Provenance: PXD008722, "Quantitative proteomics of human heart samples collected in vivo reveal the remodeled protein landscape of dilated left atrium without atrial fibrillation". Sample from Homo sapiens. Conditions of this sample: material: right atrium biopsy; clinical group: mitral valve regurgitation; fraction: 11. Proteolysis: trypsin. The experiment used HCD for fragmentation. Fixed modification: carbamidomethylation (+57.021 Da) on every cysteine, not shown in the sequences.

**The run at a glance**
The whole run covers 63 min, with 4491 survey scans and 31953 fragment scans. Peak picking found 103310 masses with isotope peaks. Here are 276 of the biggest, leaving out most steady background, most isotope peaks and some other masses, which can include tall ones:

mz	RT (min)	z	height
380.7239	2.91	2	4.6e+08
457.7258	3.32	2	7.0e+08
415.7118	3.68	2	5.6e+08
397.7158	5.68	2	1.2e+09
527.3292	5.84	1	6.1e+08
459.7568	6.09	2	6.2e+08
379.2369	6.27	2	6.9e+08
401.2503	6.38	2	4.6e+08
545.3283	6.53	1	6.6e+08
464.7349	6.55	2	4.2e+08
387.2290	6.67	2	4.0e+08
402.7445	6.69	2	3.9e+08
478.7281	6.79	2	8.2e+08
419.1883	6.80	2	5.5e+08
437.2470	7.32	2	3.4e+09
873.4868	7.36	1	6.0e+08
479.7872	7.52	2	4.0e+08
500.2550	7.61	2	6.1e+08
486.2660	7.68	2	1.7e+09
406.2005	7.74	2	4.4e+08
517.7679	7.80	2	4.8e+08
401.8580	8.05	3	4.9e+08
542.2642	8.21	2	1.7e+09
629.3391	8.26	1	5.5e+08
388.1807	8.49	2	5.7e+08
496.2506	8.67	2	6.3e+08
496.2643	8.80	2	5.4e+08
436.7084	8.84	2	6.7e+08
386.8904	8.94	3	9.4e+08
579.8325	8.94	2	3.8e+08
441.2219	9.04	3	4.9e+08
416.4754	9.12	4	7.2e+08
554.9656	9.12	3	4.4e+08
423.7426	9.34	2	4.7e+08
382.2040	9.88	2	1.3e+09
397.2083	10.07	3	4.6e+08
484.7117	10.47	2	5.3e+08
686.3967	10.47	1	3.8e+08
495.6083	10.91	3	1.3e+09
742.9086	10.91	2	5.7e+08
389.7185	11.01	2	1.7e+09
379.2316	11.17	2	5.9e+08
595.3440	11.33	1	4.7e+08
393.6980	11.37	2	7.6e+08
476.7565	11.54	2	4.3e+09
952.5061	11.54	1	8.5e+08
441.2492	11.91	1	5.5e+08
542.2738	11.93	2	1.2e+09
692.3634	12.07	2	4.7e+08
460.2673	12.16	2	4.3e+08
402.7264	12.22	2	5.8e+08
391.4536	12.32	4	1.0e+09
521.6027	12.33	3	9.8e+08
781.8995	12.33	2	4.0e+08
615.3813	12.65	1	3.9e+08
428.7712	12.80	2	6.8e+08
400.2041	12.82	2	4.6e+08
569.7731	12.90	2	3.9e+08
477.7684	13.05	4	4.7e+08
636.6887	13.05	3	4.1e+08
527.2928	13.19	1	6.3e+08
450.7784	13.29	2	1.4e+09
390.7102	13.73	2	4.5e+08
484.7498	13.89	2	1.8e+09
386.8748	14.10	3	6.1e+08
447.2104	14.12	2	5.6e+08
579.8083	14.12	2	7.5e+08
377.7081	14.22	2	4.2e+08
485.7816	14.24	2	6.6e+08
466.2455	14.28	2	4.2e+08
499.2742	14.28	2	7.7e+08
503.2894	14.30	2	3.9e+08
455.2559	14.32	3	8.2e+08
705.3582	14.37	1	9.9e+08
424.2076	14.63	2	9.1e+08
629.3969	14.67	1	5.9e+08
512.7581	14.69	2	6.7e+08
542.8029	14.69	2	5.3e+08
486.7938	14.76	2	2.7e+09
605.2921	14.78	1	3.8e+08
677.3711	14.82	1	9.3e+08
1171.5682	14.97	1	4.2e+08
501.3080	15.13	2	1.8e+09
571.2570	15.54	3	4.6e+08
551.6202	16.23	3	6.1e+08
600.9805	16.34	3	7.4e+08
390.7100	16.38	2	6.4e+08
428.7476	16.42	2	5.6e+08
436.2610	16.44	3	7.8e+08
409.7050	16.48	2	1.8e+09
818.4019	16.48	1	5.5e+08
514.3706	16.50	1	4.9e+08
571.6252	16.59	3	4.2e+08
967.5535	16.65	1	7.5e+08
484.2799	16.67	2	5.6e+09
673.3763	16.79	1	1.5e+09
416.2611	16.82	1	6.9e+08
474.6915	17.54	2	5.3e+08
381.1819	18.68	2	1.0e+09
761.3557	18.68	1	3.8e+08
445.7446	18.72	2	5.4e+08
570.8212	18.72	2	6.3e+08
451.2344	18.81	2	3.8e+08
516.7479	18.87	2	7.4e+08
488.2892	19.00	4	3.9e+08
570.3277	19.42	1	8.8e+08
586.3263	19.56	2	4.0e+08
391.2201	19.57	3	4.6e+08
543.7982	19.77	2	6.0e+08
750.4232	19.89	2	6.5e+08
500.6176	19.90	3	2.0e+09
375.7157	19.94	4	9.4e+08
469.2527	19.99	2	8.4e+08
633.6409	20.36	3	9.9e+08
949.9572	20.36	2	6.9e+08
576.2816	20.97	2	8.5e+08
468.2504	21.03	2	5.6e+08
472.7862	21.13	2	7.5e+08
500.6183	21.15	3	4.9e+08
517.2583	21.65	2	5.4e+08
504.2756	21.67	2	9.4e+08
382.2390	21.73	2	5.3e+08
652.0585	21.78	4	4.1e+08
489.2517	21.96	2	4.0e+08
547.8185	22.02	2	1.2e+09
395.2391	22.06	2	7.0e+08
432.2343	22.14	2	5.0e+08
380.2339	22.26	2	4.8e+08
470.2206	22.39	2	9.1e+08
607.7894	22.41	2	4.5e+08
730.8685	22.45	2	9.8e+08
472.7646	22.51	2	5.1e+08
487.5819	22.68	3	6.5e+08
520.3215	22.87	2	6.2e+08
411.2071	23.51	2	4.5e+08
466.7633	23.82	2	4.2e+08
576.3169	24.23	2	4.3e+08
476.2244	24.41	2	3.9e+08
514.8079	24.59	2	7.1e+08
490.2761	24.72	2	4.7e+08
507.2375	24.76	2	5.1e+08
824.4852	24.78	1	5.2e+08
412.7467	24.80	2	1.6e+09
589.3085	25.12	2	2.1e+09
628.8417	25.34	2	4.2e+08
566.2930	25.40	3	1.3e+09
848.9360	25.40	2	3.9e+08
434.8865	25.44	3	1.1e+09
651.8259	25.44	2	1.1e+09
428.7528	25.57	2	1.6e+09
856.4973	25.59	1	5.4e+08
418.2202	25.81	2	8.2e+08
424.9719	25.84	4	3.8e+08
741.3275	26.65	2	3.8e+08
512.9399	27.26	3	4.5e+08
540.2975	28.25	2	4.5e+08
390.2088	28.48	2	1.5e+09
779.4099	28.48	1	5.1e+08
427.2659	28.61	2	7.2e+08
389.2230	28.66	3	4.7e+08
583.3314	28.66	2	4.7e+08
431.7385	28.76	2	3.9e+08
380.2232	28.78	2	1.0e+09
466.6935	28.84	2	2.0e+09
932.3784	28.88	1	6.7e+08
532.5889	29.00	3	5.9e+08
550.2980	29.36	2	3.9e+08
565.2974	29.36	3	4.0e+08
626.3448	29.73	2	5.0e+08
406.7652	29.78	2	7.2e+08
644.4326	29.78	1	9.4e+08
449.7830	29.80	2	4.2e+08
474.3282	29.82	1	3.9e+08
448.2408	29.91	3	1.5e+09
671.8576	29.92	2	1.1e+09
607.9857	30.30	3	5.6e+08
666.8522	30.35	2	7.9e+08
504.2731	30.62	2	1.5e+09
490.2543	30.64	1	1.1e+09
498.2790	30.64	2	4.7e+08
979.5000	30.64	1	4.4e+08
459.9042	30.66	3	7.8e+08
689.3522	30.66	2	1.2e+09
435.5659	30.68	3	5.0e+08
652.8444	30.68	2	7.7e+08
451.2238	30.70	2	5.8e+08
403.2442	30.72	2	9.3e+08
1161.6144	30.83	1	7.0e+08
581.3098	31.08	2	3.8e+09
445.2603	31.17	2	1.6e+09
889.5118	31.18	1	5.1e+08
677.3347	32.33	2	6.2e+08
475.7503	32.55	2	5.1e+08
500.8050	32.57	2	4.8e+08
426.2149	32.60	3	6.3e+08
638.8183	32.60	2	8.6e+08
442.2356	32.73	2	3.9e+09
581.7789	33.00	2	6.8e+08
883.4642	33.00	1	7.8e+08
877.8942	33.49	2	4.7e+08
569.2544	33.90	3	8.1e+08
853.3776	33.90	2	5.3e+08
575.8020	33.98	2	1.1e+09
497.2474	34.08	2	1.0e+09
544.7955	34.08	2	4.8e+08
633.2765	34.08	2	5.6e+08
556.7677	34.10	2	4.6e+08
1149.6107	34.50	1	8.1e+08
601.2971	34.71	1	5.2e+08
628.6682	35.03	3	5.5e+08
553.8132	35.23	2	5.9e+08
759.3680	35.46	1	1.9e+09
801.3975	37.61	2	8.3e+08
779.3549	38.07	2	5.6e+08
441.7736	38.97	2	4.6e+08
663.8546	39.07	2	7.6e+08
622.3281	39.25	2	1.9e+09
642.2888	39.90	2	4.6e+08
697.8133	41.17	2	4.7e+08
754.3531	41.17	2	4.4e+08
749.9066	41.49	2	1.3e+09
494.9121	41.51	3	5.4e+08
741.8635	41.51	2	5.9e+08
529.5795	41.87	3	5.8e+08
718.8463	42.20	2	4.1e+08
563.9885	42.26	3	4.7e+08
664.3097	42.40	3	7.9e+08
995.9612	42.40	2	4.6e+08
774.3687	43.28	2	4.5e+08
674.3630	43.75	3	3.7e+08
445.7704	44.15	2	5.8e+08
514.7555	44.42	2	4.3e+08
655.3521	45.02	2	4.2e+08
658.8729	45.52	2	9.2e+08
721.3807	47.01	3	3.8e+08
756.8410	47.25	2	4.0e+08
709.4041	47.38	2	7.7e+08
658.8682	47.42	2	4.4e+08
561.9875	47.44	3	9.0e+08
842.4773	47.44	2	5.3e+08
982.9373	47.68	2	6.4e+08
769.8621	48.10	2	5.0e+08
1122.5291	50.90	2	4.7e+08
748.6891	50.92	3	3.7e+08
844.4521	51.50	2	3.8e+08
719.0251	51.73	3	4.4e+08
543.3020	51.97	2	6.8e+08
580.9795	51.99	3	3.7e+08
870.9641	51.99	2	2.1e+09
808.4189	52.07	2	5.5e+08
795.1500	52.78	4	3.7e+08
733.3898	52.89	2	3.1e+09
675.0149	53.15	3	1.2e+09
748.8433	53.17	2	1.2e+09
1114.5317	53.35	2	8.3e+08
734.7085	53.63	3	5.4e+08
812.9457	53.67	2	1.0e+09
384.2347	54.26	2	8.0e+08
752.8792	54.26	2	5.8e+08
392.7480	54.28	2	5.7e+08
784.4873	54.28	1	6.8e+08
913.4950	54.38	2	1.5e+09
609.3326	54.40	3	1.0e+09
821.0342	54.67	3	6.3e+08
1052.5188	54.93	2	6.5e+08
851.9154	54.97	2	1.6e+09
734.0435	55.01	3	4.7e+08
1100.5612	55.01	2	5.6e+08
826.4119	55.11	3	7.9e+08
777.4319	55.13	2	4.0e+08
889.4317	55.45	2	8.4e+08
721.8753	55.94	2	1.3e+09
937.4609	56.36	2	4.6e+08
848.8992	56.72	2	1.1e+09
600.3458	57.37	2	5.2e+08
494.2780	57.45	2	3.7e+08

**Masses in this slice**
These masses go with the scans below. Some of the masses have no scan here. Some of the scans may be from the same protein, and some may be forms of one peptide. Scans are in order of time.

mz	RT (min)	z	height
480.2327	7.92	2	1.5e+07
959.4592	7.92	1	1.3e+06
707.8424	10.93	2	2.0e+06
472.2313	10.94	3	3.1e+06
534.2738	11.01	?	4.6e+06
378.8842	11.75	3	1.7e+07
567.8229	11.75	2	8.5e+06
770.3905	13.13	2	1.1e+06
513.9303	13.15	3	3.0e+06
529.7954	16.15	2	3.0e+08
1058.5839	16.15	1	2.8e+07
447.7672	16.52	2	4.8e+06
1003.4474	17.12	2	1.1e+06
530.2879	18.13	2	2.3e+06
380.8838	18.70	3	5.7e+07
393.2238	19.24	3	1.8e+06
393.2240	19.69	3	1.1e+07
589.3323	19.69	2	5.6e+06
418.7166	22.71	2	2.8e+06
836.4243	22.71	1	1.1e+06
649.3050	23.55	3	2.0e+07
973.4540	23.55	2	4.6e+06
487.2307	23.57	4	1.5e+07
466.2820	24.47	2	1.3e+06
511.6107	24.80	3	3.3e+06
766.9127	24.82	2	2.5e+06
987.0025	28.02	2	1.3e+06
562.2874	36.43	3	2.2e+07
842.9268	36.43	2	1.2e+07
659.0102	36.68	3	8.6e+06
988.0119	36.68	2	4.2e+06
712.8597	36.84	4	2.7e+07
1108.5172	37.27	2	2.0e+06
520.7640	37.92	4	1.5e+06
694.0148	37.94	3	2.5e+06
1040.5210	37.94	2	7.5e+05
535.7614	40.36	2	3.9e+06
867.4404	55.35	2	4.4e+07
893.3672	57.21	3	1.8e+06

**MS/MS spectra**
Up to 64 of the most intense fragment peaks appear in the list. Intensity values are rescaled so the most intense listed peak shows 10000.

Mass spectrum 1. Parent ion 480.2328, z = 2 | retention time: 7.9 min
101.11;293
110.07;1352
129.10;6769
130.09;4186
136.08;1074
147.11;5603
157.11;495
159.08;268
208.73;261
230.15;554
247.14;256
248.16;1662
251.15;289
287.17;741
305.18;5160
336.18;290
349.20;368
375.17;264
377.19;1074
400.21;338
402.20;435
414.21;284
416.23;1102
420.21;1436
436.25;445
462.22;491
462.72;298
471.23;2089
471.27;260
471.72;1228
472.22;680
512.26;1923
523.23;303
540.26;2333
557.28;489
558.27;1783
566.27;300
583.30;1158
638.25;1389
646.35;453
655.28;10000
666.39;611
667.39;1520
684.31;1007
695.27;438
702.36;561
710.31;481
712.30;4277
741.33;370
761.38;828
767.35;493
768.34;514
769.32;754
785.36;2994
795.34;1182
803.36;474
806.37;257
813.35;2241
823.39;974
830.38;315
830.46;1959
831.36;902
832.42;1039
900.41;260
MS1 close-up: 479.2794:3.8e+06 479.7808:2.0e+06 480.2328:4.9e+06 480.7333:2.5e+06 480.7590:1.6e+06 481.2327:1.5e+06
Interpretation: RGYYN[+0.9840]GTK
ID confidence: confident
Protein: Peptidyl-prolyl cis-trans isomerase-like 1 (PPIL1, Q9Y3C6)
Marked peaks: 655.28 is b5, 129.10 is y1-18, 147.11 is y1, 305.18 is y3, 712.30 is b6, 130.09 is y1-17, 785.36 is a7, 540.26 is b4, 813.35 is b7, 471.23 is parent-18(2+), 512.26 is a4, 248.16 is y2, 420.21 is y4, 638.25 is b5-17, 471.72 is parent-17(2+), 795.34 is b7-18, 136.08 is imm Y, 377.19 is b3, 684.31 is a6, 287.17 is y3-18, 230.15 is y2-18, 803.36 is y7, 695.27 is b6-17, 402.20 is y4-18, 349.20 is a3, 523.23 is b4-17, 101.11 is imm K, 159.08 is int(GT)

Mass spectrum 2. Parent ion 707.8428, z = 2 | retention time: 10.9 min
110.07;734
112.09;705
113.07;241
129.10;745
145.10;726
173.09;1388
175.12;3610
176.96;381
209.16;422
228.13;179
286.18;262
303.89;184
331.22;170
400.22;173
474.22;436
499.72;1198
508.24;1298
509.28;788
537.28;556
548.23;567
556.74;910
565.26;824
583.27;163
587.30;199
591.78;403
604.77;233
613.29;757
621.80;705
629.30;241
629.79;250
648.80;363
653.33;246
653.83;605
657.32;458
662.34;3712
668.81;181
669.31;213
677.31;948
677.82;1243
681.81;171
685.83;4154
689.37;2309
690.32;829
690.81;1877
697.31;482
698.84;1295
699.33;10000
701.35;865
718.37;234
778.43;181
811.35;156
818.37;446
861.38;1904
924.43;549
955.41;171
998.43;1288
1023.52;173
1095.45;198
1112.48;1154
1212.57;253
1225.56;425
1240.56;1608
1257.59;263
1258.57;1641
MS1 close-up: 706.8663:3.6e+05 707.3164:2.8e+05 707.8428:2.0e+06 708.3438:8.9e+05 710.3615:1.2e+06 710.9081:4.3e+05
Interpretation: TALNHCNLCRR
ID confidence: confident
Protein: Dynamin-like GTPase OPA1, mitochondrial (OPA1, O60313)
Marked peaks: 699.33 is parent-17(2+), 175.12 is y1, 861.38 is y6-17, 1240.56 is b10, 173.09 is b2, 508.24 is y7(2+), 698.84 is parent-18(2+), 998.43 is y7-17, 499.72 is y7-17(2+), 1112.48 is y8-17, 556.74 is y8-17(2+), 701.35 is y5-17, 565.26 is y8(2+), 509.28 is a5, 613.29 is y9-17(2+), 110.07 is imm H, 145.10 is a2, 112.09 is imm R-17, 621.80 is y9(2+), 537.28 is b5, 924.43 is b8, 697.31 is b6, 657.32 is y10(2+), 474.22 is y3-17, 1225.56 is y9-17, 648.80 is y10-17(2+), 286.18 is b3, 1212.57 is a10, 718.37 is y5, 669.31 is a6, 587.30 is y4-17, 228.13 is int(LN), 400.22 is b4, 331.22 is y2, 811.35 is b7

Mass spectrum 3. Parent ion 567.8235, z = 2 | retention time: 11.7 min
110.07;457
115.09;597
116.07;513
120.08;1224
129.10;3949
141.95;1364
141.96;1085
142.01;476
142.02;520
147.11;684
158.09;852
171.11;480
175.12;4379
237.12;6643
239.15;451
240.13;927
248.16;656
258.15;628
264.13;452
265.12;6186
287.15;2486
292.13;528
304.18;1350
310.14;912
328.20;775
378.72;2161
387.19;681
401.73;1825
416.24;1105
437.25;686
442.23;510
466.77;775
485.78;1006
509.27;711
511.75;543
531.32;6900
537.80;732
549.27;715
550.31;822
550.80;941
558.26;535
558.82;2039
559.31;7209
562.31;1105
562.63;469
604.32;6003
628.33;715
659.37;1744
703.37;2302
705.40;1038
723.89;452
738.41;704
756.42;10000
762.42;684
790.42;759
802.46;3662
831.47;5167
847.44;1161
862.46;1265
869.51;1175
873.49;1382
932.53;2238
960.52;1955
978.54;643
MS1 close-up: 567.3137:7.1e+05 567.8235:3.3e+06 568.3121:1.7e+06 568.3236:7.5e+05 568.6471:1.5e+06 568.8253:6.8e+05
Interpretation: FRKGDSVGLR
ID confidence: confident
Protein: Tight junction protein 1 (TJP1, Q07157)
Marked peaks: 559.31 is parent-17(2+), 531.32 is y5, 604.32 is b5, 831.47 is y8, 175.12 is y1, 287.15 is b2-17, 703.37 is y7, 932.53 is a9, 558.82 is parent-18(2+), 960.52 is b9, 304.18 is b2, 120.08 is imm F, 847.44 is b8, 416.24 is y8(2+), 485.78 is y9-17(2+), 158.09 is y1-17, 328.20 is y3-17, 790.42 is b7, 762.42 is a7, 171.11 is int(GL)

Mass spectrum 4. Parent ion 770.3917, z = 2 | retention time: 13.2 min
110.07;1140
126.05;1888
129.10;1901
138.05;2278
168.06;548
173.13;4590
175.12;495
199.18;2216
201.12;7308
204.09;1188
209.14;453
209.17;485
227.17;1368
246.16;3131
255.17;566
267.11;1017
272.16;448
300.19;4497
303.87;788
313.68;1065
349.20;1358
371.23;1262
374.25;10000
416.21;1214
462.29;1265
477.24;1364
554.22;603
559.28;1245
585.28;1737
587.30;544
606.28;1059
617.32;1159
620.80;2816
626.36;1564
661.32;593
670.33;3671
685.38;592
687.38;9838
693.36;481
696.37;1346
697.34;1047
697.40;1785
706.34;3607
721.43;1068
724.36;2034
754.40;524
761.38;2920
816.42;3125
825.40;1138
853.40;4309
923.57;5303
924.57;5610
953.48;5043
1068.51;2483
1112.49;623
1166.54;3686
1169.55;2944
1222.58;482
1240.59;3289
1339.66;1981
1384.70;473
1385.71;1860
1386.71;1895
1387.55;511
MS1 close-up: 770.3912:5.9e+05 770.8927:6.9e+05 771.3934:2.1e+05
Interpretation: SIVATDHEPTDARK
ID confidence: confident
Protein: Glutamyl aminopeptidase (ENPEP, Q07075)
Marked peaks: 374.25 is y3, 687.38 is y6, 201.12 is b2, 953.48 is y8, 173.13 is a2, 300.19 is b3, 853.40 is b8, 1166.54 is b11, 670.33 is y12(2+), 706.34 is b7-18, 1240.59 is y11, 816.42 is y7, 1169.55 is y10, 761.38 is parent-18(2+), 620.80 is y11(2+), 1068.51 is y9, 724.36 is b7, 1339.66 is y12, 129.10 is y1-18, 585.28 is y10(2+), 477.24 is y8(2+), 696.37 is a7, 371.23 is b4, 110.07 is imm H, 697.34 is b13(2+), 267.11 is int(HE), 661.32 is y12-18(2+), 587.30 is b6, 1222.58 is y11-18, 272.16 is int(VAT)

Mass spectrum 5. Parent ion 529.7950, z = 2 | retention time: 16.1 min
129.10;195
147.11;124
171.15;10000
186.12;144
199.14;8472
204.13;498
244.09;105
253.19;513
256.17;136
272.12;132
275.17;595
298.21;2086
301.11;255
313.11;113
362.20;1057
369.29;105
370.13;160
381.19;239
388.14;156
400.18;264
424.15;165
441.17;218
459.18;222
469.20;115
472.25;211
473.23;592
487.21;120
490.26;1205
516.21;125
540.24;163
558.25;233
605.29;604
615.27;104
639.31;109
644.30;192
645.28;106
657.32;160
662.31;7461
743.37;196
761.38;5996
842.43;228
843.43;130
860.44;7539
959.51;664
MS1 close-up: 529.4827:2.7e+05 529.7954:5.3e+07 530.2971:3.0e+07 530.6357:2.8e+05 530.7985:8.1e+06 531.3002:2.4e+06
Interpretation: VVVVGDQSAGK
ID confidence: confident
Protein: Dynamin-like GTPase OPA1, mitochondrial (OPA1, O60313)
Marked peaks: 171.15 is a2, 199.14 is b2, 860.44 is y9, 662.31 is y7, 761.38 is y8, 298.21 is b3, 490.26 is y5, 362.20 is y4, 959.51 is y10, 605.29 is y6, 275.17 is y3, 473.23 is y5-17, 204.13 is y2, 400.18 is int(VGDQ), 301.11 is int(GDQ), 381.19 is y8(2+), 842.43 is y9-18, 472.25 is y5-18, 743.37 is y8-18, 129.10 is y1-18, 644.30 is y7-18, 388.14 is int(GDQS), 186.12 is y2-18, 256.17 is int(VVG), 272.12 is int(VGD), 147.11 is y1, 645.28 is y7-17, 244.09 is int(DQ)

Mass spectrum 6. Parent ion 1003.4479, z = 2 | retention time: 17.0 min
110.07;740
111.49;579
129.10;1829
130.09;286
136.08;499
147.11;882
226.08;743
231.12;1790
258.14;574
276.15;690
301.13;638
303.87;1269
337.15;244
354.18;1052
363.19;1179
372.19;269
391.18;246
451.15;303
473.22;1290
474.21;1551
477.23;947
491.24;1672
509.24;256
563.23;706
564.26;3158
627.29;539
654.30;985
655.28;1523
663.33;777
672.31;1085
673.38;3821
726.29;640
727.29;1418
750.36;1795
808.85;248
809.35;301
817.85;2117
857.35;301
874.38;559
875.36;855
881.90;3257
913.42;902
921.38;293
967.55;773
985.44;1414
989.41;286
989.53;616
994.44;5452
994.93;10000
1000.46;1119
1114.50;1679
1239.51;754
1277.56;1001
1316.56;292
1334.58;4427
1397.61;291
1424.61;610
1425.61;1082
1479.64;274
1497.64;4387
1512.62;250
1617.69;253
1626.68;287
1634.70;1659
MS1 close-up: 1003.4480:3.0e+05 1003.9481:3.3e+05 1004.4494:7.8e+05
Interpretation: QDKHYGYNSYSVSNSEK
ID confidence: confident
Protein: Cathepsin B (CTSB, P07858)
Marked peaks: 994.93 is parent-17(2+), 994.44 is parent-18(2+), 1334.58 is y12, 1497.64 is y13, 881.90 is y15(2+), 564.26 is y5, 817.85 is y14(2+), 129.10 is y1-18, 750.36 is y7, 1114.50 is y10, 491.24 is b4-18, 1634.70 is y14, 655.28 is b5-17, 363.19 is y3, 1000.46 is y9, 672.31 is b5, 1425.61 is b12-17, 354.18 is b3-18, 1277.56 is y11, 654.30 is b5-18, 477.23 is y4, 913.42 is y8, 147.11 is y1, 875.36 is b7-17, 663.33 is y6, 1239.51 is b10-17, 226.08 is b2-18, 110.07 is imm H, 276.15 is y2, 301.13 is int(HY), 1424.61 is b12-18, 258.14 is y2-18, 874.38 is b7-18, 136.08 is imm Y, 809.35 is y14-17(2+), 857.35 is b15-17(2+), 921.38 is b16-18(2+), 1626.68 is b14-17, 989.41 is b8-17, 130.09 is y1-17, 1479.64 is y13-18, 372.19 is b3, 509.24 is b4, 808.85 is y14-18(2+)

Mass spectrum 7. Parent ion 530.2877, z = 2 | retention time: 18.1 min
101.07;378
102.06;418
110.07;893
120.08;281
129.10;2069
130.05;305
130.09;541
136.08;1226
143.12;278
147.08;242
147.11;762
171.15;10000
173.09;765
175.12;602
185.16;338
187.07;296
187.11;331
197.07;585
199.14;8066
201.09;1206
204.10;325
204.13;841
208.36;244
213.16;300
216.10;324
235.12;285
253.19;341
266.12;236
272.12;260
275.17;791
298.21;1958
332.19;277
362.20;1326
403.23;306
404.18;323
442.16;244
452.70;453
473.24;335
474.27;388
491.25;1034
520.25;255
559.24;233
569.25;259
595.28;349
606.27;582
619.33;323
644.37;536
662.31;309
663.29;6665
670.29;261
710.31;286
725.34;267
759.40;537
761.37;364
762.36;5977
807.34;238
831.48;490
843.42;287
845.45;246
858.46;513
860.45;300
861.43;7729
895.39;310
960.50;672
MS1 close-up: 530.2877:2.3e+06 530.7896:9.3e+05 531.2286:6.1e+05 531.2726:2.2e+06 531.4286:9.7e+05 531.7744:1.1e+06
Compared with scan 5, this peptide measures about 0.99 Da heavier. Recurring here: that scan's b2, b3, y1, y2, y3 and y4. Moved by the same mass: that scan's y5 to 491.25, y6 to 606.27, y7 to 663.29, y8 to 762.36, y9 to 861.43.
Interpretation: VVVVGDQ[+0.9840]SAGK
ID confidence: confident
Protein: Dynamin-like GTPase OPA1, mitochondrial (OPA1, O60313)
Marked peaks: 171.15 is a2, 199.14 is b2, 861.43 is y9, 663.29 is y7, 762.36 is y8, 129.10 is y1-18, 298.21 is b3, 362.20 is y4, 491.25 is y5, 204.13 is y2, 275.17 is y3, 147.11 is y1, 960.50 is y10, 606.27 is y6, 130.09 is y1-17, 473.24 is y5-18, 187.11 is y2-17, 216.10 is int(SAG), 843.42 is y9-18, 272.12 is int(VGD)

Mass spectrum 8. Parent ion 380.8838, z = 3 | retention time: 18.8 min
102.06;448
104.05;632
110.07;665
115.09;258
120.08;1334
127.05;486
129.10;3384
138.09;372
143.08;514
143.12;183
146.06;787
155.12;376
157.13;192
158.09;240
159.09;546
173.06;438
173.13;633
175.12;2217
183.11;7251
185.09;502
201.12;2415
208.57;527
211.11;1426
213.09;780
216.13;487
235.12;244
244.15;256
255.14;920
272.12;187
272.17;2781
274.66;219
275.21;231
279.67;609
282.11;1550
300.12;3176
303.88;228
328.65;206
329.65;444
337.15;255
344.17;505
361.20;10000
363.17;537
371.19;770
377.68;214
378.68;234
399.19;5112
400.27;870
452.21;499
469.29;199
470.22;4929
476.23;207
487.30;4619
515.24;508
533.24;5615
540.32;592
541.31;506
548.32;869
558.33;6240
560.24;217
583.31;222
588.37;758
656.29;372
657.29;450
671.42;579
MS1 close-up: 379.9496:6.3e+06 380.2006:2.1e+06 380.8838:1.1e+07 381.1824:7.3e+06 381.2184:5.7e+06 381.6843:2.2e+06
Interpretation: no reliable match

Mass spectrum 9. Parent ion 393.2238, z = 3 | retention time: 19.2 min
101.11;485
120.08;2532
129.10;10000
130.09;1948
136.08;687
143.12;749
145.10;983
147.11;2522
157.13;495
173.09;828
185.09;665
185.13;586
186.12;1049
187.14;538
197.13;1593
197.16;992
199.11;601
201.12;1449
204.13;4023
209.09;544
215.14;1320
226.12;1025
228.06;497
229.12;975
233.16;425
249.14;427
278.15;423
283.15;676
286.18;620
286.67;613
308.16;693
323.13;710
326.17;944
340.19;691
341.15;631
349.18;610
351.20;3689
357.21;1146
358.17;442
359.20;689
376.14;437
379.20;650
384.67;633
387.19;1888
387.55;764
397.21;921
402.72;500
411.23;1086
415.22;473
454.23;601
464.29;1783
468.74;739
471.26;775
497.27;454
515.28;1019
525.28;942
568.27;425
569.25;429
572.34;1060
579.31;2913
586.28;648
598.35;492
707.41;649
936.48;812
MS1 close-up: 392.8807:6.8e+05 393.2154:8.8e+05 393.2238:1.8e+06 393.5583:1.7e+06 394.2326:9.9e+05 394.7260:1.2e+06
Interpretation: KLDNKDLFGK
ID confidence: confident
Protein: Copine-3 (CPNE3, O75131)
Marked peaks: 129.10 is y1-18, 204.13 is y2, 351.20 is y3, 579.31 is y5, 120.08 is imm F, 147.11 is y1, 130.09 is y1-17, 464.29 is y4, 201.12 is int(LD-28), 357.21 is b3, 411.23 is y7(2+), 186.12 is y2-18, 229.12 is int(LD), 525.28 is y9(2+), 936.48 is y8, 471.26 is b4, 387.55 is parent-17(3+), 468.74 is y8(2+), 340.19 is b3-17, 707.41 is y6, 349.18 is b6-17(2+), 454.23 is b4-17, 402.72 is y7-17(2+), 101.11 is a1, 358.17 is int(DNK)

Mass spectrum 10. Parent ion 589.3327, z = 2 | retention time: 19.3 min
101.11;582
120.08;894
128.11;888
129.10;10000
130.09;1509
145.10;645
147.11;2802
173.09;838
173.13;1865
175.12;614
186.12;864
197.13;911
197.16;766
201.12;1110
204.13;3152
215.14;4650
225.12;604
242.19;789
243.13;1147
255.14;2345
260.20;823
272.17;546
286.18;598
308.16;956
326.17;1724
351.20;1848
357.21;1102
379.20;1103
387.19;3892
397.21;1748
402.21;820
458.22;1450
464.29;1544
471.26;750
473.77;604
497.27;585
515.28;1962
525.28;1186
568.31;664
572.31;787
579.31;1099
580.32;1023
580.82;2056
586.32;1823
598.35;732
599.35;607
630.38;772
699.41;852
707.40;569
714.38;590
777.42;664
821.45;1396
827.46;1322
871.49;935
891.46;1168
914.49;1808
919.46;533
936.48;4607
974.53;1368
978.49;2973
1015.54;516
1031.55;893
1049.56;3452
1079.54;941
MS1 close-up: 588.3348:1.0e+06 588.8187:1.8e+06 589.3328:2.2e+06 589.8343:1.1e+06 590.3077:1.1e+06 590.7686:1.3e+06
Same neutral mass as scan 9, at another charge and at about the same time. Recurring here: that scan's y1, y2, y3, y4, y5, y6, y8 and y9(2+).
Interpretation: KLDNKDLFGK
ID confidence: confident
Protein: Copine-3 (CPNE3, O75131)
Marked peaks: 129.10 is y1-18, 936.48 is y8, 1049.56 is y9, 204.13 is y2, 147.11 is y1, 580.82 is parent-17(2+), 351.20 is y3, 464.29 is y4, 130.09 is y1-17, 821.45 is y7, 974.53 is b8, 827.46 is b7, 525.28 is y9(2+), 357.21 is b3, 579.31 is y5, 580.32 is parent-18(2+), 120.08 is imm F, 1031.55 is b9, 186.12 is y2-18, 242.19 is b2, 471.26 is b4, 599.35 is b5, 714.38 is b6, 101.11 is a1, 707.40 is y6, 919.46 is y8-17

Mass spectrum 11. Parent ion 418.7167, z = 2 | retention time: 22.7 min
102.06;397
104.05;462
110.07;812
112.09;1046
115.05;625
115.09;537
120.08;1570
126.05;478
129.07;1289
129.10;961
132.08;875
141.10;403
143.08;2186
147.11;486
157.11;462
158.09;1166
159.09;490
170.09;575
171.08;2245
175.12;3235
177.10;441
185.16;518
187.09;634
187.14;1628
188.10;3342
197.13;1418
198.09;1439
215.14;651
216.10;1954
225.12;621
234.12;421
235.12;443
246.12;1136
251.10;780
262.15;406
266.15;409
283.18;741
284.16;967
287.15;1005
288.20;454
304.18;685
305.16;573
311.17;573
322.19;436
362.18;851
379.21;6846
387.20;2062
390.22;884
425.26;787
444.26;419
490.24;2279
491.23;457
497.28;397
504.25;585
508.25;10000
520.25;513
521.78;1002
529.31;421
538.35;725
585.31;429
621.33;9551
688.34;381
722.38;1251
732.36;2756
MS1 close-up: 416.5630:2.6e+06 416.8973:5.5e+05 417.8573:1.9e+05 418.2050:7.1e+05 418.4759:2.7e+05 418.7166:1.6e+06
Interpretation: NTLEGFR
ID confidence: confident
Protein: [F-actin]-monooxygenase MICAL2 (MICAL2, O94851) (or a close relative)
Marked peaks: 508.25 is y4, 621.33 is y5, 379.21 is y3, 188.10 is a2, 175.12 is y1, 490.24 is y4-18, 216.10 is b2, 187.14 is int(TL-28), 120.08 is imm F, 198.09 is b2-18, 197.13 is int(TL-18), 722.38 is y6, 158.09 is y1-17, 112.09 is imm R-17, 362.18 is y3-17, 304.18 is y2-18, 215.14 is int(TL), 311.17 is y5(2+), 305.16 is y2-17, 157.11 is y1-18, 491.23 is y4-17, 322.19 is y2, 102.06 is imm E

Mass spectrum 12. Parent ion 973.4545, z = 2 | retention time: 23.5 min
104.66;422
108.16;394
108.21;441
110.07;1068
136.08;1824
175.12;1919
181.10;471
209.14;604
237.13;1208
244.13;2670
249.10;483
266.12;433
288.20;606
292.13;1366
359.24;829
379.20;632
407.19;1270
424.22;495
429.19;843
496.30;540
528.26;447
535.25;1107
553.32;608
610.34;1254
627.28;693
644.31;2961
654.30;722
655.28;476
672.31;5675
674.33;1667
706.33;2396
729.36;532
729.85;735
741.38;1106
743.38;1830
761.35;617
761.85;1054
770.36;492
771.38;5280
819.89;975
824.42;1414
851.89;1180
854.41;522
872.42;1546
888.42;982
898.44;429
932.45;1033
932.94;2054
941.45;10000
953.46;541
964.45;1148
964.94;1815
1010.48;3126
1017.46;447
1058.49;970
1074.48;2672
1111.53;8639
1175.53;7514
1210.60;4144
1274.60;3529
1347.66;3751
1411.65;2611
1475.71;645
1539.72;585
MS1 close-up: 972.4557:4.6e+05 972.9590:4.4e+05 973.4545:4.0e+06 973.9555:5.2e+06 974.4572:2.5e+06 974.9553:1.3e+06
Interpretation: SGVYQHVTGEM[+15.9949]MGGHAIR
ID confidence: fairly confident
Protein: Cathepsin B (CTSB, P07858)
Marked peaks: 941.45 is parent-64(2+), 1111.53 is y11-64, 1175.53 is y11, 672.31 is b6, 771.38 is b7, 1210.60 is y12-64, 1347.66 is y13-64, 1274.60 is y12, 1010.48 is y10-64, 644.31 is a6, 1074.48 is y10, 244.13 is b3, 1411.65 is y13, 706.33 is y13(2+), 175.12 is y1, 743.38 is a7, 136.08 is imm Y, 964.94 is parent-17(2+), 674.33 is y13-64(2+), 872.42 is b8, 824.42 is y8-64, 292.13 is int(YQ), 407.19 is b4, 610.34 is y6, 237.13 is int(HV), 851.89 is y15(2+), 964.45 is parent-18(2+), 535.25 is b5, 741.38 is y7, 110.07 is imm H, 761.85 is y14-17(2+), 888.42 is y8, 819.89 is y15-64(2+), 1058.49 is b10, 429.19 is int(YQH), 359.24 is y3, 654.30 is b6-18, 1475.71 is y14-64, 379.20 is a4, 761.35 is y14-18(2+), 553.32 is y5, 288.20 is y2, 209.14 is int(HV-28), 1539.72 is y14, 953.46 is y9-64, 496.30 is y4, 854.41 is b8-18, 770.36 is y14(2+), 655.28 is b6-17, 1017.46 is y9, 528.26 is int(VYQH), 266.12 is int(QH)

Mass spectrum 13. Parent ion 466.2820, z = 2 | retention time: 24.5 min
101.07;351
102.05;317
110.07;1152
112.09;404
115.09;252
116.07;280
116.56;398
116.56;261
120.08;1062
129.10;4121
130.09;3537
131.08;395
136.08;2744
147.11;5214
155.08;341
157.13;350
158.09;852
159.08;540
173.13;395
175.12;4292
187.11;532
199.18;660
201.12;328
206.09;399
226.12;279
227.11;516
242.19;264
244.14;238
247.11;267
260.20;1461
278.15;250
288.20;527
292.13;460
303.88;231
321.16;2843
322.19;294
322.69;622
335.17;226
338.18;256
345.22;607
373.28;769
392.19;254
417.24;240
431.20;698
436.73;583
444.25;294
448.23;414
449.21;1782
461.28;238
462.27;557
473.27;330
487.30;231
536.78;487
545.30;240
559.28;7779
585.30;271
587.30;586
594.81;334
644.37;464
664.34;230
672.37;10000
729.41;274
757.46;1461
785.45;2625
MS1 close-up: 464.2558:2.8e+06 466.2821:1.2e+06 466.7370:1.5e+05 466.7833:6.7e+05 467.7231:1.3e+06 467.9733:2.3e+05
Interpretation: unassigned

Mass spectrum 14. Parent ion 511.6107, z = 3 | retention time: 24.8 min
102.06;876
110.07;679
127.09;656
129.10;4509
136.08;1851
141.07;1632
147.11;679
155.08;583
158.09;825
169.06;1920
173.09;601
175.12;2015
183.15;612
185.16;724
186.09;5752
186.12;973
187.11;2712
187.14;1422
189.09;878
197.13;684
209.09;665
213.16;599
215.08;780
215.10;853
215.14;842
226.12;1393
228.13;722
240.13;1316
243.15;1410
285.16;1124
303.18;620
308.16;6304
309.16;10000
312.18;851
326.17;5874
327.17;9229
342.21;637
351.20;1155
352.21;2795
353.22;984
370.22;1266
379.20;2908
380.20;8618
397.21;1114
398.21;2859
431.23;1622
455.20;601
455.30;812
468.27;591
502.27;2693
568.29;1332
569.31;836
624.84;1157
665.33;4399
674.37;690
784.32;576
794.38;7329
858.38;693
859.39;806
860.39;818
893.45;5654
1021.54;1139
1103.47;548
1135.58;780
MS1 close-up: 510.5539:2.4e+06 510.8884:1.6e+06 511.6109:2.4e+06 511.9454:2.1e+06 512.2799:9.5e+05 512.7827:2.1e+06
Interpretation: ANVLNKVEYAQQR
ID confidence: confident
Protein: Transmembrane protein 9B (TMEM9B, Q9NQ34)
Marked peaks: 794.38 is y6, 186.09 is b2, 893.45 is y7, 665.33 is y5, 502.27 is y4, 175.12 is y1, 169.06 is b2-17, 136.08 is imm Y, 431.23 is y3, 568.29 is y9(2+), 624.84 is y10(2+), 1021.54 is y8, 285.16 is b3, 102.06 is imm E, 312.18 is b6-17(2+), 158.09 is a2, 455.30 is int(VLNK), 1135.58 is y9, 674.37 is y11(2+), 342.21 is int(NKV), 303.18 is y2

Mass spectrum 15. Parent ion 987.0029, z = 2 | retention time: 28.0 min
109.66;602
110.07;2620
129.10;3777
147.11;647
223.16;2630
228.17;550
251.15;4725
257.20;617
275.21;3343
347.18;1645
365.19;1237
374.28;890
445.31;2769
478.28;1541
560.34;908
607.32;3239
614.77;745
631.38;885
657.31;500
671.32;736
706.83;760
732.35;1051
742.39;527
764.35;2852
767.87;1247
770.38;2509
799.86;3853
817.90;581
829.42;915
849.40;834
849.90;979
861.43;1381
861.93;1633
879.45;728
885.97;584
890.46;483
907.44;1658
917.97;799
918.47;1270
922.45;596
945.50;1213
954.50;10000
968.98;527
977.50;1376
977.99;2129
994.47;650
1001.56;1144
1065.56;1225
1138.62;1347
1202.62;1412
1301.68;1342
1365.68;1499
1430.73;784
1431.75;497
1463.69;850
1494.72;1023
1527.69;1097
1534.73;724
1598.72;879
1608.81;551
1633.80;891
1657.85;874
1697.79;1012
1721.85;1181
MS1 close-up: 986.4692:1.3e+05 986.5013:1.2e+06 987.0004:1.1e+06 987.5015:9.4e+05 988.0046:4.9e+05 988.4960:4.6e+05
Interpretation: HLNLEYHSSM[+15.9949]IADAVKK picked at isotope +1
ID confidence: confident
Protein: Isocitrate dehydrogenase [NAD] subunit beta, mitochondrial (IDH3B, O43837)
Marked peaks: 954.50 is parent-64(2+), 251.15 is b2, 799.86 is b14(2+), 129.10 is y1-18, 275.21 is y2, 607.32 is b5, 764.35 is b13(2+), 445.31 is y4, 223.16 is a2, 110.07 is imm H, 770.38 is b6, 977.99 is parent-17(2+), 907.44 is b7, 347.18 is b3-18, 861.93 is y15(2+) iso1, 478.28 is b4, 1365.68 is y12, 1202.62 is y11, 861.43 is y15(2+), 977.50 is parent-18(2+), 1138.62 is y11-64, 1301.68 is y12-64, 918.47 is y16(2+) iso1, 365.19 is b3, 1065.56 is y10, 1721.85 is y15, 1001.56 is y10-64, 1527.69 is b13, 1494.72 is y13, 1697.79 is b15, 849.90 is b15(2+) iso1, 829.42 is y15-64(2+), 560.34 is y5, 1633.80 is b15-64, 374.28 is y3, 631.38 is y6, 1598.72 is b14, 1657.85 is y15-64, 1463.69 is b13-64, 849.40 is b15(2+), 917.97 is y16(2+), 1430.73 is y13-64, 706.83 is b12(2+), 614.77 is b10(2+), 671.32 is b11(2+), 879.45 is a7, 1534.73 is b14-64, 994.47 is b8, 147.11 is y1, 257.20 is y2-18, 885.97 is y16-64(2+), 228.17 is int(VK), 742.39 is a6

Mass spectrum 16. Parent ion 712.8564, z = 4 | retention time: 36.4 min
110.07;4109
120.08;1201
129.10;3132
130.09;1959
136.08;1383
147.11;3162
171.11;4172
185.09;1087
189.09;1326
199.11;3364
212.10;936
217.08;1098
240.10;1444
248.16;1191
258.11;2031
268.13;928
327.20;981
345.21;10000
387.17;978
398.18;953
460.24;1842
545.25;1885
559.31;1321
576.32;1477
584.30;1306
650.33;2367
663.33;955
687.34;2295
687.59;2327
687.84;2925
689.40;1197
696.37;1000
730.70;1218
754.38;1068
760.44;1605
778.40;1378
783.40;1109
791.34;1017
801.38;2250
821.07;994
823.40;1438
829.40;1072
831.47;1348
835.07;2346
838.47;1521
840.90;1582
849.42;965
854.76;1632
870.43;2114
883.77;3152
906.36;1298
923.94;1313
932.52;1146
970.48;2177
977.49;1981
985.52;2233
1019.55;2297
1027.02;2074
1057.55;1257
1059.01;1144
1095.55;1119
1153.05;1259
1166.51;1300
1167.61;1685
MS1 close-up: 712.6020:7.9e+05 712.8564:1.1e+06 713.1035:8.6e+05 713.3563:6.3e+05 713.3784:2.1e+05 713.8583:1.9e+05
Interpretation: TPSTEAAHIMLRDQEPSLSSHVDPTK picked at isotope +1
ID confidence: confident
Protein: Tight junction protein 1 (TJP1, Q07157)
Marked peaks: 345.21 is y3, 171.11 is a2, 110.07 is imm H, 199.11 is b2, 147.11 is y1, 883.77 is y24(3+), 129.10 is y1-18, 687.84 is y25(4+) iso2, 835.07 is b23(3+), 687.59 is y25(4+) iso1, 687.34 is y25(4+), 970.48 is y17(2+), 870.43 is y8, 1027.02 is y18(2+), 258.11 is int(QE), 130.09 is y1-17, 460.24 is y4, 854.76 is y23(3+), 840.90 is b15(2+), 240.10 is int(QE-18), 189.09 is int(ST), 559.31 is y5, 923.94 is b17-18(2+), 584.30 is y11(2+), 730.70 is y19(3+), 248.16 is y2, 1095.55 is y19(2+), 783.40 is y7, 185.09 is int(PS), 754.38 is y20(3+), 696.37 is y6, 821.07 is y22(3+), 327.20 is y3-18, 398.18 is b8(2+), 268.13 is b3-18

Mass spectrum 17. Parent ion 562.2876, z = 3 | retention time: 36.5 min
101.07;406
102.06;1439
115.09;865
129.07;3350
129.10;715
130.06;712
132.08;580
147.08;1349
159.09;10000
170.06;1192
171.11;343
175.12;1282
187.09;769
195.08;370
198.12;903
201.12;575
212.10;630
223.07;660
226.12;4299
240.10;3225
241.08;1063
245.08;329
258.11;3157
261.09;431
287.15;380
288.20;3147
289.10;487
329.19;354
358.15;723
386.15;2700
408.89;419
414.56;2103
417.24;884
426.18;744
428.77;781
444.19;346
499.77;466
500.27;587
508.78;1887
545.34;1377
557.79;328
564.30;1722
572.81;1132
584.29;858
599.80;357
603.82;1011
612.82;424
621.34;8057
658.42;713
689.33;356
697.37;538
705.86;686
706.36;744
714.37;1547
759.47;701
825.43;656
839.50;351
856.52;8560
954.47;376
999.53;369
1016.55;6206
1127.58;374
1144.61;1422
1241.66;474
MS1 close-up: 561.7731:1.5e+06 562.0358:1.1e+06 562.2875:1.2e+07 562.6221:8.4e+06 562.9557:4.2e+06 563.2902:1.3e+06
Interpretation: EQWPQCPTIKEIR
ID confidence: confident
Protein: Cathepsin B (CTSB, P07858)
Marked peaks: 159.09 is imm W, 856.52 is y7, 621.34 is y10(2+), 1016.55 is y8, 226.12 is int(PQ), 240.10 is b2-18, 258.11 is b2, 288.20 is y2, 386.15 is int(PQC), 414.56 is y10(3+), 508.78 is y8(2+), 564.30 is y9-17(2+), 714.37 is y11(2+), 102.06 is a1, 1144.61 is y9, 545.34 is y4, 175.12 is y1, 572.81 is y9(2+), 241.08 is b2-17, 198.12 is int(PQ-28), 417.24 is y3, 428.77 is y7(2+), 426.18 is b3-18, 706.36 is y11-17(2+) iso1, 658.42 is y5, 759.47 is y6, 705.86 is y11-17(2+), 500.27 is y8-17(2+), 289.10 is int(QC), 1241.66 is y10, 499.77 is y8-18(2+), 612.82 is y10-17(2+), 101.07 is imm Q, 1127.58 is y9-17, 999.53 is y8-17, 839.50 is y7-17, 444.19 is b3

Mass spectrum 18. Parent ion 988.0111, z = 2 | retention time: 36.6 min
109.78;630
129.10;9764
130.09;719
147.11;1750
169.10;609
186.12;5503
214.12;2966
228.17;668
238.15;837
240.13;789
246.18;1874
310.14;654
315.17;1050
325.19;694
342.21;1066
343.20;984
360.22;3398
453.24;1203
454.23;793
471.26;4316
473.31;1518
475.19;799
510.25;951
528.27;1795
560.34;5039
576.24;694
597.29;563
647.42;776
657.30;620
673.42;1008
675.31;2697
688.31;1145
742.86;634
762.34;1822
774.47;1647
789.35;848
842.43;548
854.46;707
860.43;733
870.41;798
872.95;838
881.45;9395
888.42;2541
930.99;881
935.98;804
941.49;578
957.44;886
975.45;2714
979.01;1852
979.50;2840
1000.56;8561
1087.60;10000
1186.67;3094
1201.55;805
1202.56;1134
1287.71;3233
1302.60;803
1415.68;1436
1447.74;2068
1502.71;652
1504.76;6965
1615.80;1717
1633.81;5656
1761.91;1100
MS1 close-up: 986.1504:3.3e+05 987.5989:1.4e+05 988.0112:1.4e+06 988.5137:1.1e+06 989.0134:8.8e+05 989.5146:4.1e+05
Interpretation: NVKEGCTVSPETISLNVK
ID confidence: confident
Protein: Dynamin-like GTPase OPA1, mitochondrial (OPA1, O60313)
Marked peaks: 1087.60 is y10, 129.10 is y1-18, 881.45 is y16(2+), 1000.56 is y9, 1504.76 is y14, 1633.81 is y15, 186.12 is a2, 560.34 is y5, 471.26 is b4, 360.22 is y3, 1287.71 is y12, 1186.67 is y11, 214.12 is b2, 979.50 is parent-17(2+), 975.45 is b9, 888.42 is b8, 1447.74 is y13, 246.18 is y2, 979.01 is parent-18(2+), 528.27 is b5, 147.11 is y1, 1615.80 is b15, 774.47 is y7, 473.31 is y4, 1415.68 is b13, 453.24 is b4-18, 688.31 is b6, 1202.56 is b11 iso1, 1761.91 is y16, 342.21 is b3, 315.17 is int(KEG), 673.42 is y6, 343.20 is y3-17, 957.44 is b9-18, 930.99 is y17(2+), 789.35 is b7, 872.95 is y16-17(2+), 1201.55 is b11, 1302.60 is b12, 475.19 is int(KEGC), 870.41 is b8-18, 454.23 is b4-17, 860.43 is a8, 130.09 is y1-17, 325.19 is b3-17, 228.17 is y2-18, 1502.71 is b14, 742.86 is b14-18(2+)

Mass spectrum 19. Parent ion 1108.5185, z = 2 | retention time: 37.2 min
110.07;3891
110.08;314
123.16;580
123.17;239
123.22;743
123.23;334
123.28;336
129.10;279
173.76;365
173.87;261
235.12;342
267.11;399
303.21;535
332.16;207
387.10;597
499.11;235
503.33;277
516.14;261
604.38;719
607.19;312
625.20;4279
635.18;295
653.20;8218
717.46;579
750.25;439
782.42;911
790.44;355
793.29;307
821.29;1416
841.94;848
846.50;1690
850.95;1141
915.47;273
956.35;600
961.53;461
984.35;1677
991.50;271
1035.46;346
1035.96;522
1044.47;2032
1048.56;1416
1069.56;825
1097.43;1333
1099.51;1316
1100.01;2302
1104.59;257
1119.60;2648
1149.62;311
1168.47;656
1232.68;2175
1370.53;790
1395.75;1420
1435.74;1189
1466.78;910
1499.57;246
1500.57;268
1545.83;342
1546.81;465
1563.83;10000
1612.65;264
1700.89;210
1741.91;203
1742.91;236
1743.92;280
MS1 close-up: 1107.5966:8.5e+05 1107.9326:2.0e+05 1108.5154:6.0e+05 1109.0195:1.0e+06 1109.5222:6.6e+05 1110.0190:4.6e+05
Interpretation: CN[-17.0265]EEHPAYLASDEITTVRK
ID confidence: leaning
Protein: Dynamin-like GTPase OPA1, mitochondrial (OPA1, O60313), if the peptide is right
Marked peaks: 1563.83 is y14, 653.20 is b5, 625.20 is a5, 110.07 is imm H, 1119.60 is y10, 1100.01 is parent-17(2+), 1232.68 is y11, 846.50 is y7, 984.35 is b8, 1395.75 is y12, 821.29 is b7, 1048.56 is y9, 1097.43 is b9, 1099.51 is parent-18(2+), 850.95 is y15(2+), 782.42 is y14(2+), 1466.78 is y13, 841.94 is y15-18(2+), 1370.53 is b12, 604.38 is y5, 1168.47 is b10, 956.35 is a8, 387.10 is b3, 717.46 is y6, 303.21 is y2, 1035.96 is b18(2+) iso1, 1546.81 is y14-17, 961.53 is y8, 750.25 is b6, 267.11 is int(EH), 1035.46 is b18(2+), 235.12 is int(HP), 1545.83 is y14-18, 793.29 is a7, 635.18 is b5-18, 129.10 is y1-18, 503.33 is y4, 915.47 is y16(2+), 1500.57 is b13 iso1, 1612.65 is b14, 516.14 is b4, 1499.57 is b13, 499.11 is b4-17, 1700.89 is y15, 332.16 is int(PAY)

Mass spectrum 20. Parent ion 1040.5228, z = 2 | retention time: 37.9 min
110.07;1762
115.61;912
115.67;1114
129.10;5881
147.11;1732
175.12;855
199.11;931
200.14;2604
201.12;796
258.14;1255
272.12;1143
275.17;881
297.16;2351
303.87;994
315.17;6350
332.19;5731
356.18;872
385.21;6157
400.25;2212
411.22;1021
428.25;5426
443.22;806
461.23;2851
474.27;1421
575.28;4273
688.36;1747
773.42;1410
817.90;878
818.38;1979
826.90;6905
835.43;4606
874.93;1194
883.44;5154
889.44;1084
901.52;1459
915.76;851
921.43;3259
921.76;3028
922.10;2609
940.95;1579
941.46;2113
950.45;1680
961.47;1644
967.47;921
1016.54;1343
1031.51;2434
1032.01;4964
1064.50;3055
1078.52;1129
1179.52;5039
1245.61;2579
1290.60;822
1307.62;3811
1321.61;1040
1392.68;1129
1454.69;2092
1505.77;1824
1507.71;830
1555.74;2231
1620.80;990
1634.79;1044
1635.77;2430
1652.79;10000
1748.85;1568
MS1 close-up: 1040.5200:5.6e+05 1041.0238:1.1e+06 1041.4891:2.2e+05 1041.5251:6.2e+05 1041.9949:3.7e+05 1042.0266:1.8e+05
Interpretation: AKDLPTFKDNDFLNEGQK
ID confidence: confident
Protein: Phosphatidylinositol 5-phosphate 4-kinase type-2 beta (PIP4K2B, P78356)
Marked peaks: 1652.79 is y14, 826.90 is y14(2+), 315.17 is b3, 129.10 is y1-18, 332.19 is y3, 428.25 is b4, 883.44 is y15(2+), 1179.52 is y10, 1032.01 is parent-17(2+), 835.43 is y7, 575.28 is y5, 1307.62 is y11, 1064.50 is y9, 461.23 is y4, 200.14 is b2, 1245.61 is b11, 1031.51 is parent-18(2+), 1635.77 is y14-17, 297.16 is b3-18, 1555.74 is y13, 400.25 is a4, 941.46 is y16(2+) iso1, 1454.69 is y12, 818.38 is y14-17(2+), 1505.77 is b13, 688.36 is y6, 147.11 is y1, 950.45 is y8, 940.95 is y16(2+), 1748.85 is b15, 901.52 is b8, 474.27 is int(PTFK), 773.42 is b7, 1016.54 is b9, 258.14 is y2-17, 874.93 is b15(2+), 1392.68 is b12, 1634.79 is y14-18, 411.22 is b4-17, 199.11 is int(PT), 967.47 is b17(2+), 275.17 is y2, 817.90 is y14-18(2+), 1290.60 is y11-17, 443.22 is y4-18

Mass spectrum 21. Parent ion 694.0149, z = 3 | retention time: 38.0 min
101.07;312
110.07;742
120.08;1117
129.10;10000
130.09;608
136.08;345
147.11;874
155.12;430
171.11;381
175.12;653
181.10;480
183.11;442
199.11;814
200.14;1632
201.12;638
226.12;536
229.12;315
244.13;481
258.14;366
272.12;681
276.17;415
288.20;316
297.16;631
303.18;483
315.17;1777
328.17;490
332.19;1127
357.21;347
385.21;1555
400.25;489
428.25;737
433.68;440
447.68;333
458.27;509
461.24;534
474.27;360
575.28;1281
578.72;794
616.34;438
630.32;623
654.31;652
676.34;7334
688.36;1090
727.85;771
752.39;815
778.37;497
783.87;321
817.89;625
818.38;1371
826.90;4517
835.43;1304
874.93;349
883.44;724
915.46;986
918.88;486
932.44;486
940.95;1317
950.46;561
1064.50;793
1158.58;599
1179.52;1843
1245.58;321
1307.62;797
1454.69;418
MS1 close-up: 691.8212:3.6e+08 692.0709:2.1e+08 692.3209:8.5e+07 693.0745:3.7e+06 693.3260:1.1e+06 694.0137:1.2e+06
Same neutral mass as scan 20, in a different charge state and at about the same time. Recurring here: scan 20's y8, y9, y10, y11, y12, y14(2+), y15(2+) and y16(2+).
Interpretation: AKDLPTFKDNDFLNEGQK
ID confidence: confident
Protein: Phosphatidylinositol 5-phosphate 4-kinase type-2 beta (PIP4K2B, P78356)
Marked peaks: 129.10 is y1-18, 826.90 is y14(2+), 1179.52 is y10, 315.17 is b3, 200.14 is b2, 818.38 is y14-17(2+), 940.95 is y16(2+), 835.43 is y7, 575.28 is y5, 332.19 is y3, 120.08 is imm F, 688.36 is y6, 147.11 is y1, 199.11 is int(PT), 1307.62 is y11, 1064.50 is y9, 727.85 is y12(2+), 428.25 is b4, 883.44 is y15(2+), 654.31 is y11(2+), 201.12 is int(DL-28), 297.16 is b3-18, 817.89 is y14-18(2+), 130.09 is y1-17, 950.46 is y8, 461.24 is y4, 778.37 is y13(2+), 400.25 is a4, 932.44 is y8-18, 244.13 is int(KD), 181.10 is int(PT-18), 183.11 is b2-17, 1454.69 is y12, 276.17 is int(FK), 171.11 is int(PT-28), 258.14 is y2-17, 474.27 is int(PTFK), 874.93 is b15(2+), 357.21 is int(KDL), 229.12 is int(DL), 101.07 is imm Q

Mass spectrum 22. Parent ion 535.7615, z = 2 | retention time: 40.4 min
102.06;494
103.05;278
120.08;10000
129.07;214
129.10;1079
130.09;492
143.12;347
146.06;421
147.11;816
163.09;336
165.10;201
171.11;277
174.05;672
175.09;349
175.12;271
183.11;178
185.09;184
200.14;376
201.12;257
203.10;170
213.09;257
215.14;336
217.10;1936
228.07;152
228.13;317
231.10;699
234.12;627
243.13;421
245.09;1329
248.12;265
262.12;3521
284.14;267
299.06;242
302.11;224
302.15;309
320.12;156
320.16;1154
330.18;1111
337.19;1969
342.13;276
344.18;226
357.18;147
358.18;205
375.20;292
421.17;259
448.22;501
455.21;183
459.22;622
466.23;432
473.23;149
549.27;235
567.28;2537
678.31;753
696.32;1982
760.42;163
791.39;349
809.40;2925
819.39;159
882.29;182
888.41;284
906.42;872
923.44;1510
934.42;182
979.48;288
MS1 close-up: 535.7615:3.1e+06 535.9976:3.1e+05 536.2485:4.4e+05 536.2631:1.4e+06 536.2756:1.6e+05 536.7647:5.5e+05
Interpretation: FNLETEW[+3.9949]K
ID confidence: fairly confident
Protein: Dynamin-like GTPase OPA1, mitochondrial (OPA1, O60313)
Marked peaks: 120.08 is imm F, 262.12 is b2, 809.40 is y6, 567.28 is y4, 696.32 is y5, 337.19 is y2, 923.44 is y7, 245.09 is b2-17, 320.16 is y2-17, 129.10 is y1-18, 147.11 is y1, 678.31 is y5-18, 231.10 is int(ET), 234.12 is a2, 448.22 is y3-18, 102.06 is imm E, 130.09 is y1-17, 466.23 is y3, 243.13 is int(LE), 200.14 is int(NL-28), 791.39 is y6-18, 215.14 is int(LE-28), 228.13 is int(NL), 375.20 is b3, 284.14 is y4(2+), 421.17 is int(TEW[+3.9949]), 213.09 is int(ET-18), 549.27 is y4-18, 344.18 is int(LET), 302.11 is int(EW[+3.9949]-18), 358.18 is b3-17, 203.10 is int(ET-28), 320.12 is int(EW[+3.9949]), 473.23 is int(LETE), 357.18 is int(NLE)

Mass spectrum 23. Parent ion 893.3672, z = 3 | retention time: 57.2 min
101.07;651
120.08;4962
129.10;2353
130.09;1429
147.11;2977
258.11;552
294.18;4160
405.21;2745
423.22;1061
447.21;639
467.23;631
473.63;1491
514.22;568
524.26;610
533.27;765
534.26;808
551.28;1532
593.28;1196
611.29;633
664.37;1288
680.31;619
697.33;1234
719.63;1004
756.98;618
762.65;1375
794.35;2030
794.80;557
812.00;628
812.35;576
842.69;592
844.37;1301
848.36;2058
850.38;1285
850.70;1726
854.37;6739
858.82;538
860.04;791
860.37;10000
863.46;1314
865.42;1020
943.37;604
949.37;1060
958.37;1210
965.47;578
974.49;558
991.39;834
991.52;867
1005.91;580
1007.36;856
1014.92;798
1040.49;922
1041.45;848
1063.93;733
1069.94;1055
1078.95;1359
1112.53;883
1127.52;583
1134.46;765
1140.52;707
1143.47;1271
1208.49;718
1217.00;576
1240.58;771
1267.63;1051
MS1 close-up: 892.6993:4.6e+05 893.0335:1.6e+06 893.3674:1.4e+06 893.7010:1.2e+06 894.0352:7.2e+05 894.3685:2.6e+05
Interpretation: unassigned

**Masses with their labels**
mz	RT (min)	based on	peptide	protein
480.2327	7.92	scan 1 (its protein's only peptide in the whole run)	RGYYN[+0.9840]GTK	PPIL1 (rests on one peptide)
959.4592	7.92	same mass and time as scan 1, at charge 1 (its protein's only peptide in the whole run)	RGYYN[+0.9840]GTK	PPIL1 (rests on one peptide)
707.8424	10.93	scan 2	TALNHCNLCRR	OPA1
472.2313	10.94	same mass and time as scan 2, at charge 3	TALNHCNLCRR	OPA1
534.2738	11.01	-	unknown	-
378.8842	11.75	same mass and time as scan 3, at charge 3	FRKGDSVGLR	TJP1
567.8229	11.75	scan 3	FRKGDSVGLR	TJP1
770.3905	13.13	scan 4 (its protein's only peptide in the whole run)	SIVATDHEPTDARK	ENPEP (rests on one peptide)
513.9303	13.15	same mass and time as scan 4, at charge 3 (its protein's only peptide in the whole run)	SIVATDHEPTDARK	ENPEP (rests on one peptide)
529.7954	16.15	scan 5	VVVVGDQSAGK	OPA1
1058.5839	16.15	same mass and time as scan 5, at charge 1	VVVVGDQSAGK	OPA1
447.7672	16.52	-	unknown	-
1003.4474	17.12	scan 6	QDKHYGYNSYSVSNSEK	CTSB
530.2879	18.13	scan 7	VVVVGDQ[+0.9840]SAGK	OPA1
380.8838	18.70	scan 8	unknown	-
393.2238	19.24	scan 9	KLDNKDLFGK	CPNE3
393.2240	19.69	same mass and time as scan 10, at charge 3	KLDNKDLFGK	CPNE3
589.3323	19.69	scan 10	KLDNKDLFGK	CPNE3
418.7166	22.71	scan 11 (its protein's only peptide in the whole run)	NTLEGFR	MICAL2 (or a close relative) (rests on one peptide)
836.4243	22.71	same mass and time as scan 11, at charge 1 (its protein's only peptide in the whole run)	NTLEGFR	MICAL2 (or a close relative) (rests on one peptide)
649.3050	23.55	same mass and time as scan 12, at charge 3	SGVYQHVTGEM[+15.9949]MGGHAIR	CTSB
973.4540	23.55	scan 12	SGVYQHVTGEM[+15.9949]MGGHAIR	CTSB
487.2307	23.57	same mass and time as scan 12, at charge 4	SGVYQHVTGEM[+15.9949]MGGHAIR	CTSB
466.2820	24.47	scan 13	unknown	-
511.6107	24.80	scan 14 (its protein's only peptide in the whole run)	ANVLNKVEYAQQR	TMEM9B (rests on one peptide)
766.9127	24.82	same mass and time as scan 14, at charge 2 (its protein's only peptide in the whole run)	ANVLNKVEYAQQR	TMEM9B (rests on one peptide)
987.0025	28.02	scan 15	HLNLEYHSSM[+15.9949]IADAVKK picked at isotope +1	IDH3B
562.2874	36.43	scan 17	EQWPQCPTIKEIR	CTSB
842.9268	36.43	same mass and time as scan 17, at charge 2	EQWPQCPTIKEIR	CTSB
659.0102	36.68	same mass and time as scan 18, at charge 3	NVKEGCTVSPETISLNVK	OPA1
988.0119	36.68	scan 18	NVKEGCTVSPETISLNVK	OPA1
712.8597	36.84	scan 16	TPSTEAAHIMLRDQEPSLSSHVDPTK picked at isotope +1	TJP1
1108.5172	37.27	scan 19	CN[-17.0265]EEHPAYLASDEITTVRK (uncertain)	OPA1, if the peptide is right
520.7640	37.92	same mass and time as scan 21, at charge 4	AKDLPTFKDNDFLNEGQK	PIP4K2B
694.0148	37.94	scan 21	AKDLPTFKDNDFLNEGQK	PIP4K2B
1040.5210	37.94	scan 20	AKDLPTFKDNDFLNEGQK	PIP4K2B
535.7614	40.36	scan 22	FNLETEW[+3.9949]K	OPA1
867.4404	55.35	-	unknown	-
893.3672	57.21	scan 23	unknown	-

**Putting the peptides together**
- Scans 2, 5, 7, 18 and 22: 4 peptides of Dynamin-like GTPase OPA1, mitochondrial (OPA1, O60313). These scans cover residues 291-301, 370-387, 572-579 and 848-858 of its 960 residues. Scan 19 may belong here too.
- Scans 3 and 16: 2 peptides of Tight junction protein 1 (TJP1, Q07157). These scans cover residues 427-436 and 976-1001 of its 1748 residues.
- Scans 6, 12 and 17: 3 peptides of Cathepsin B (CTSB, P07858). These scans cover residues 88-100, 221-237 and 264-281 of its 339 residues.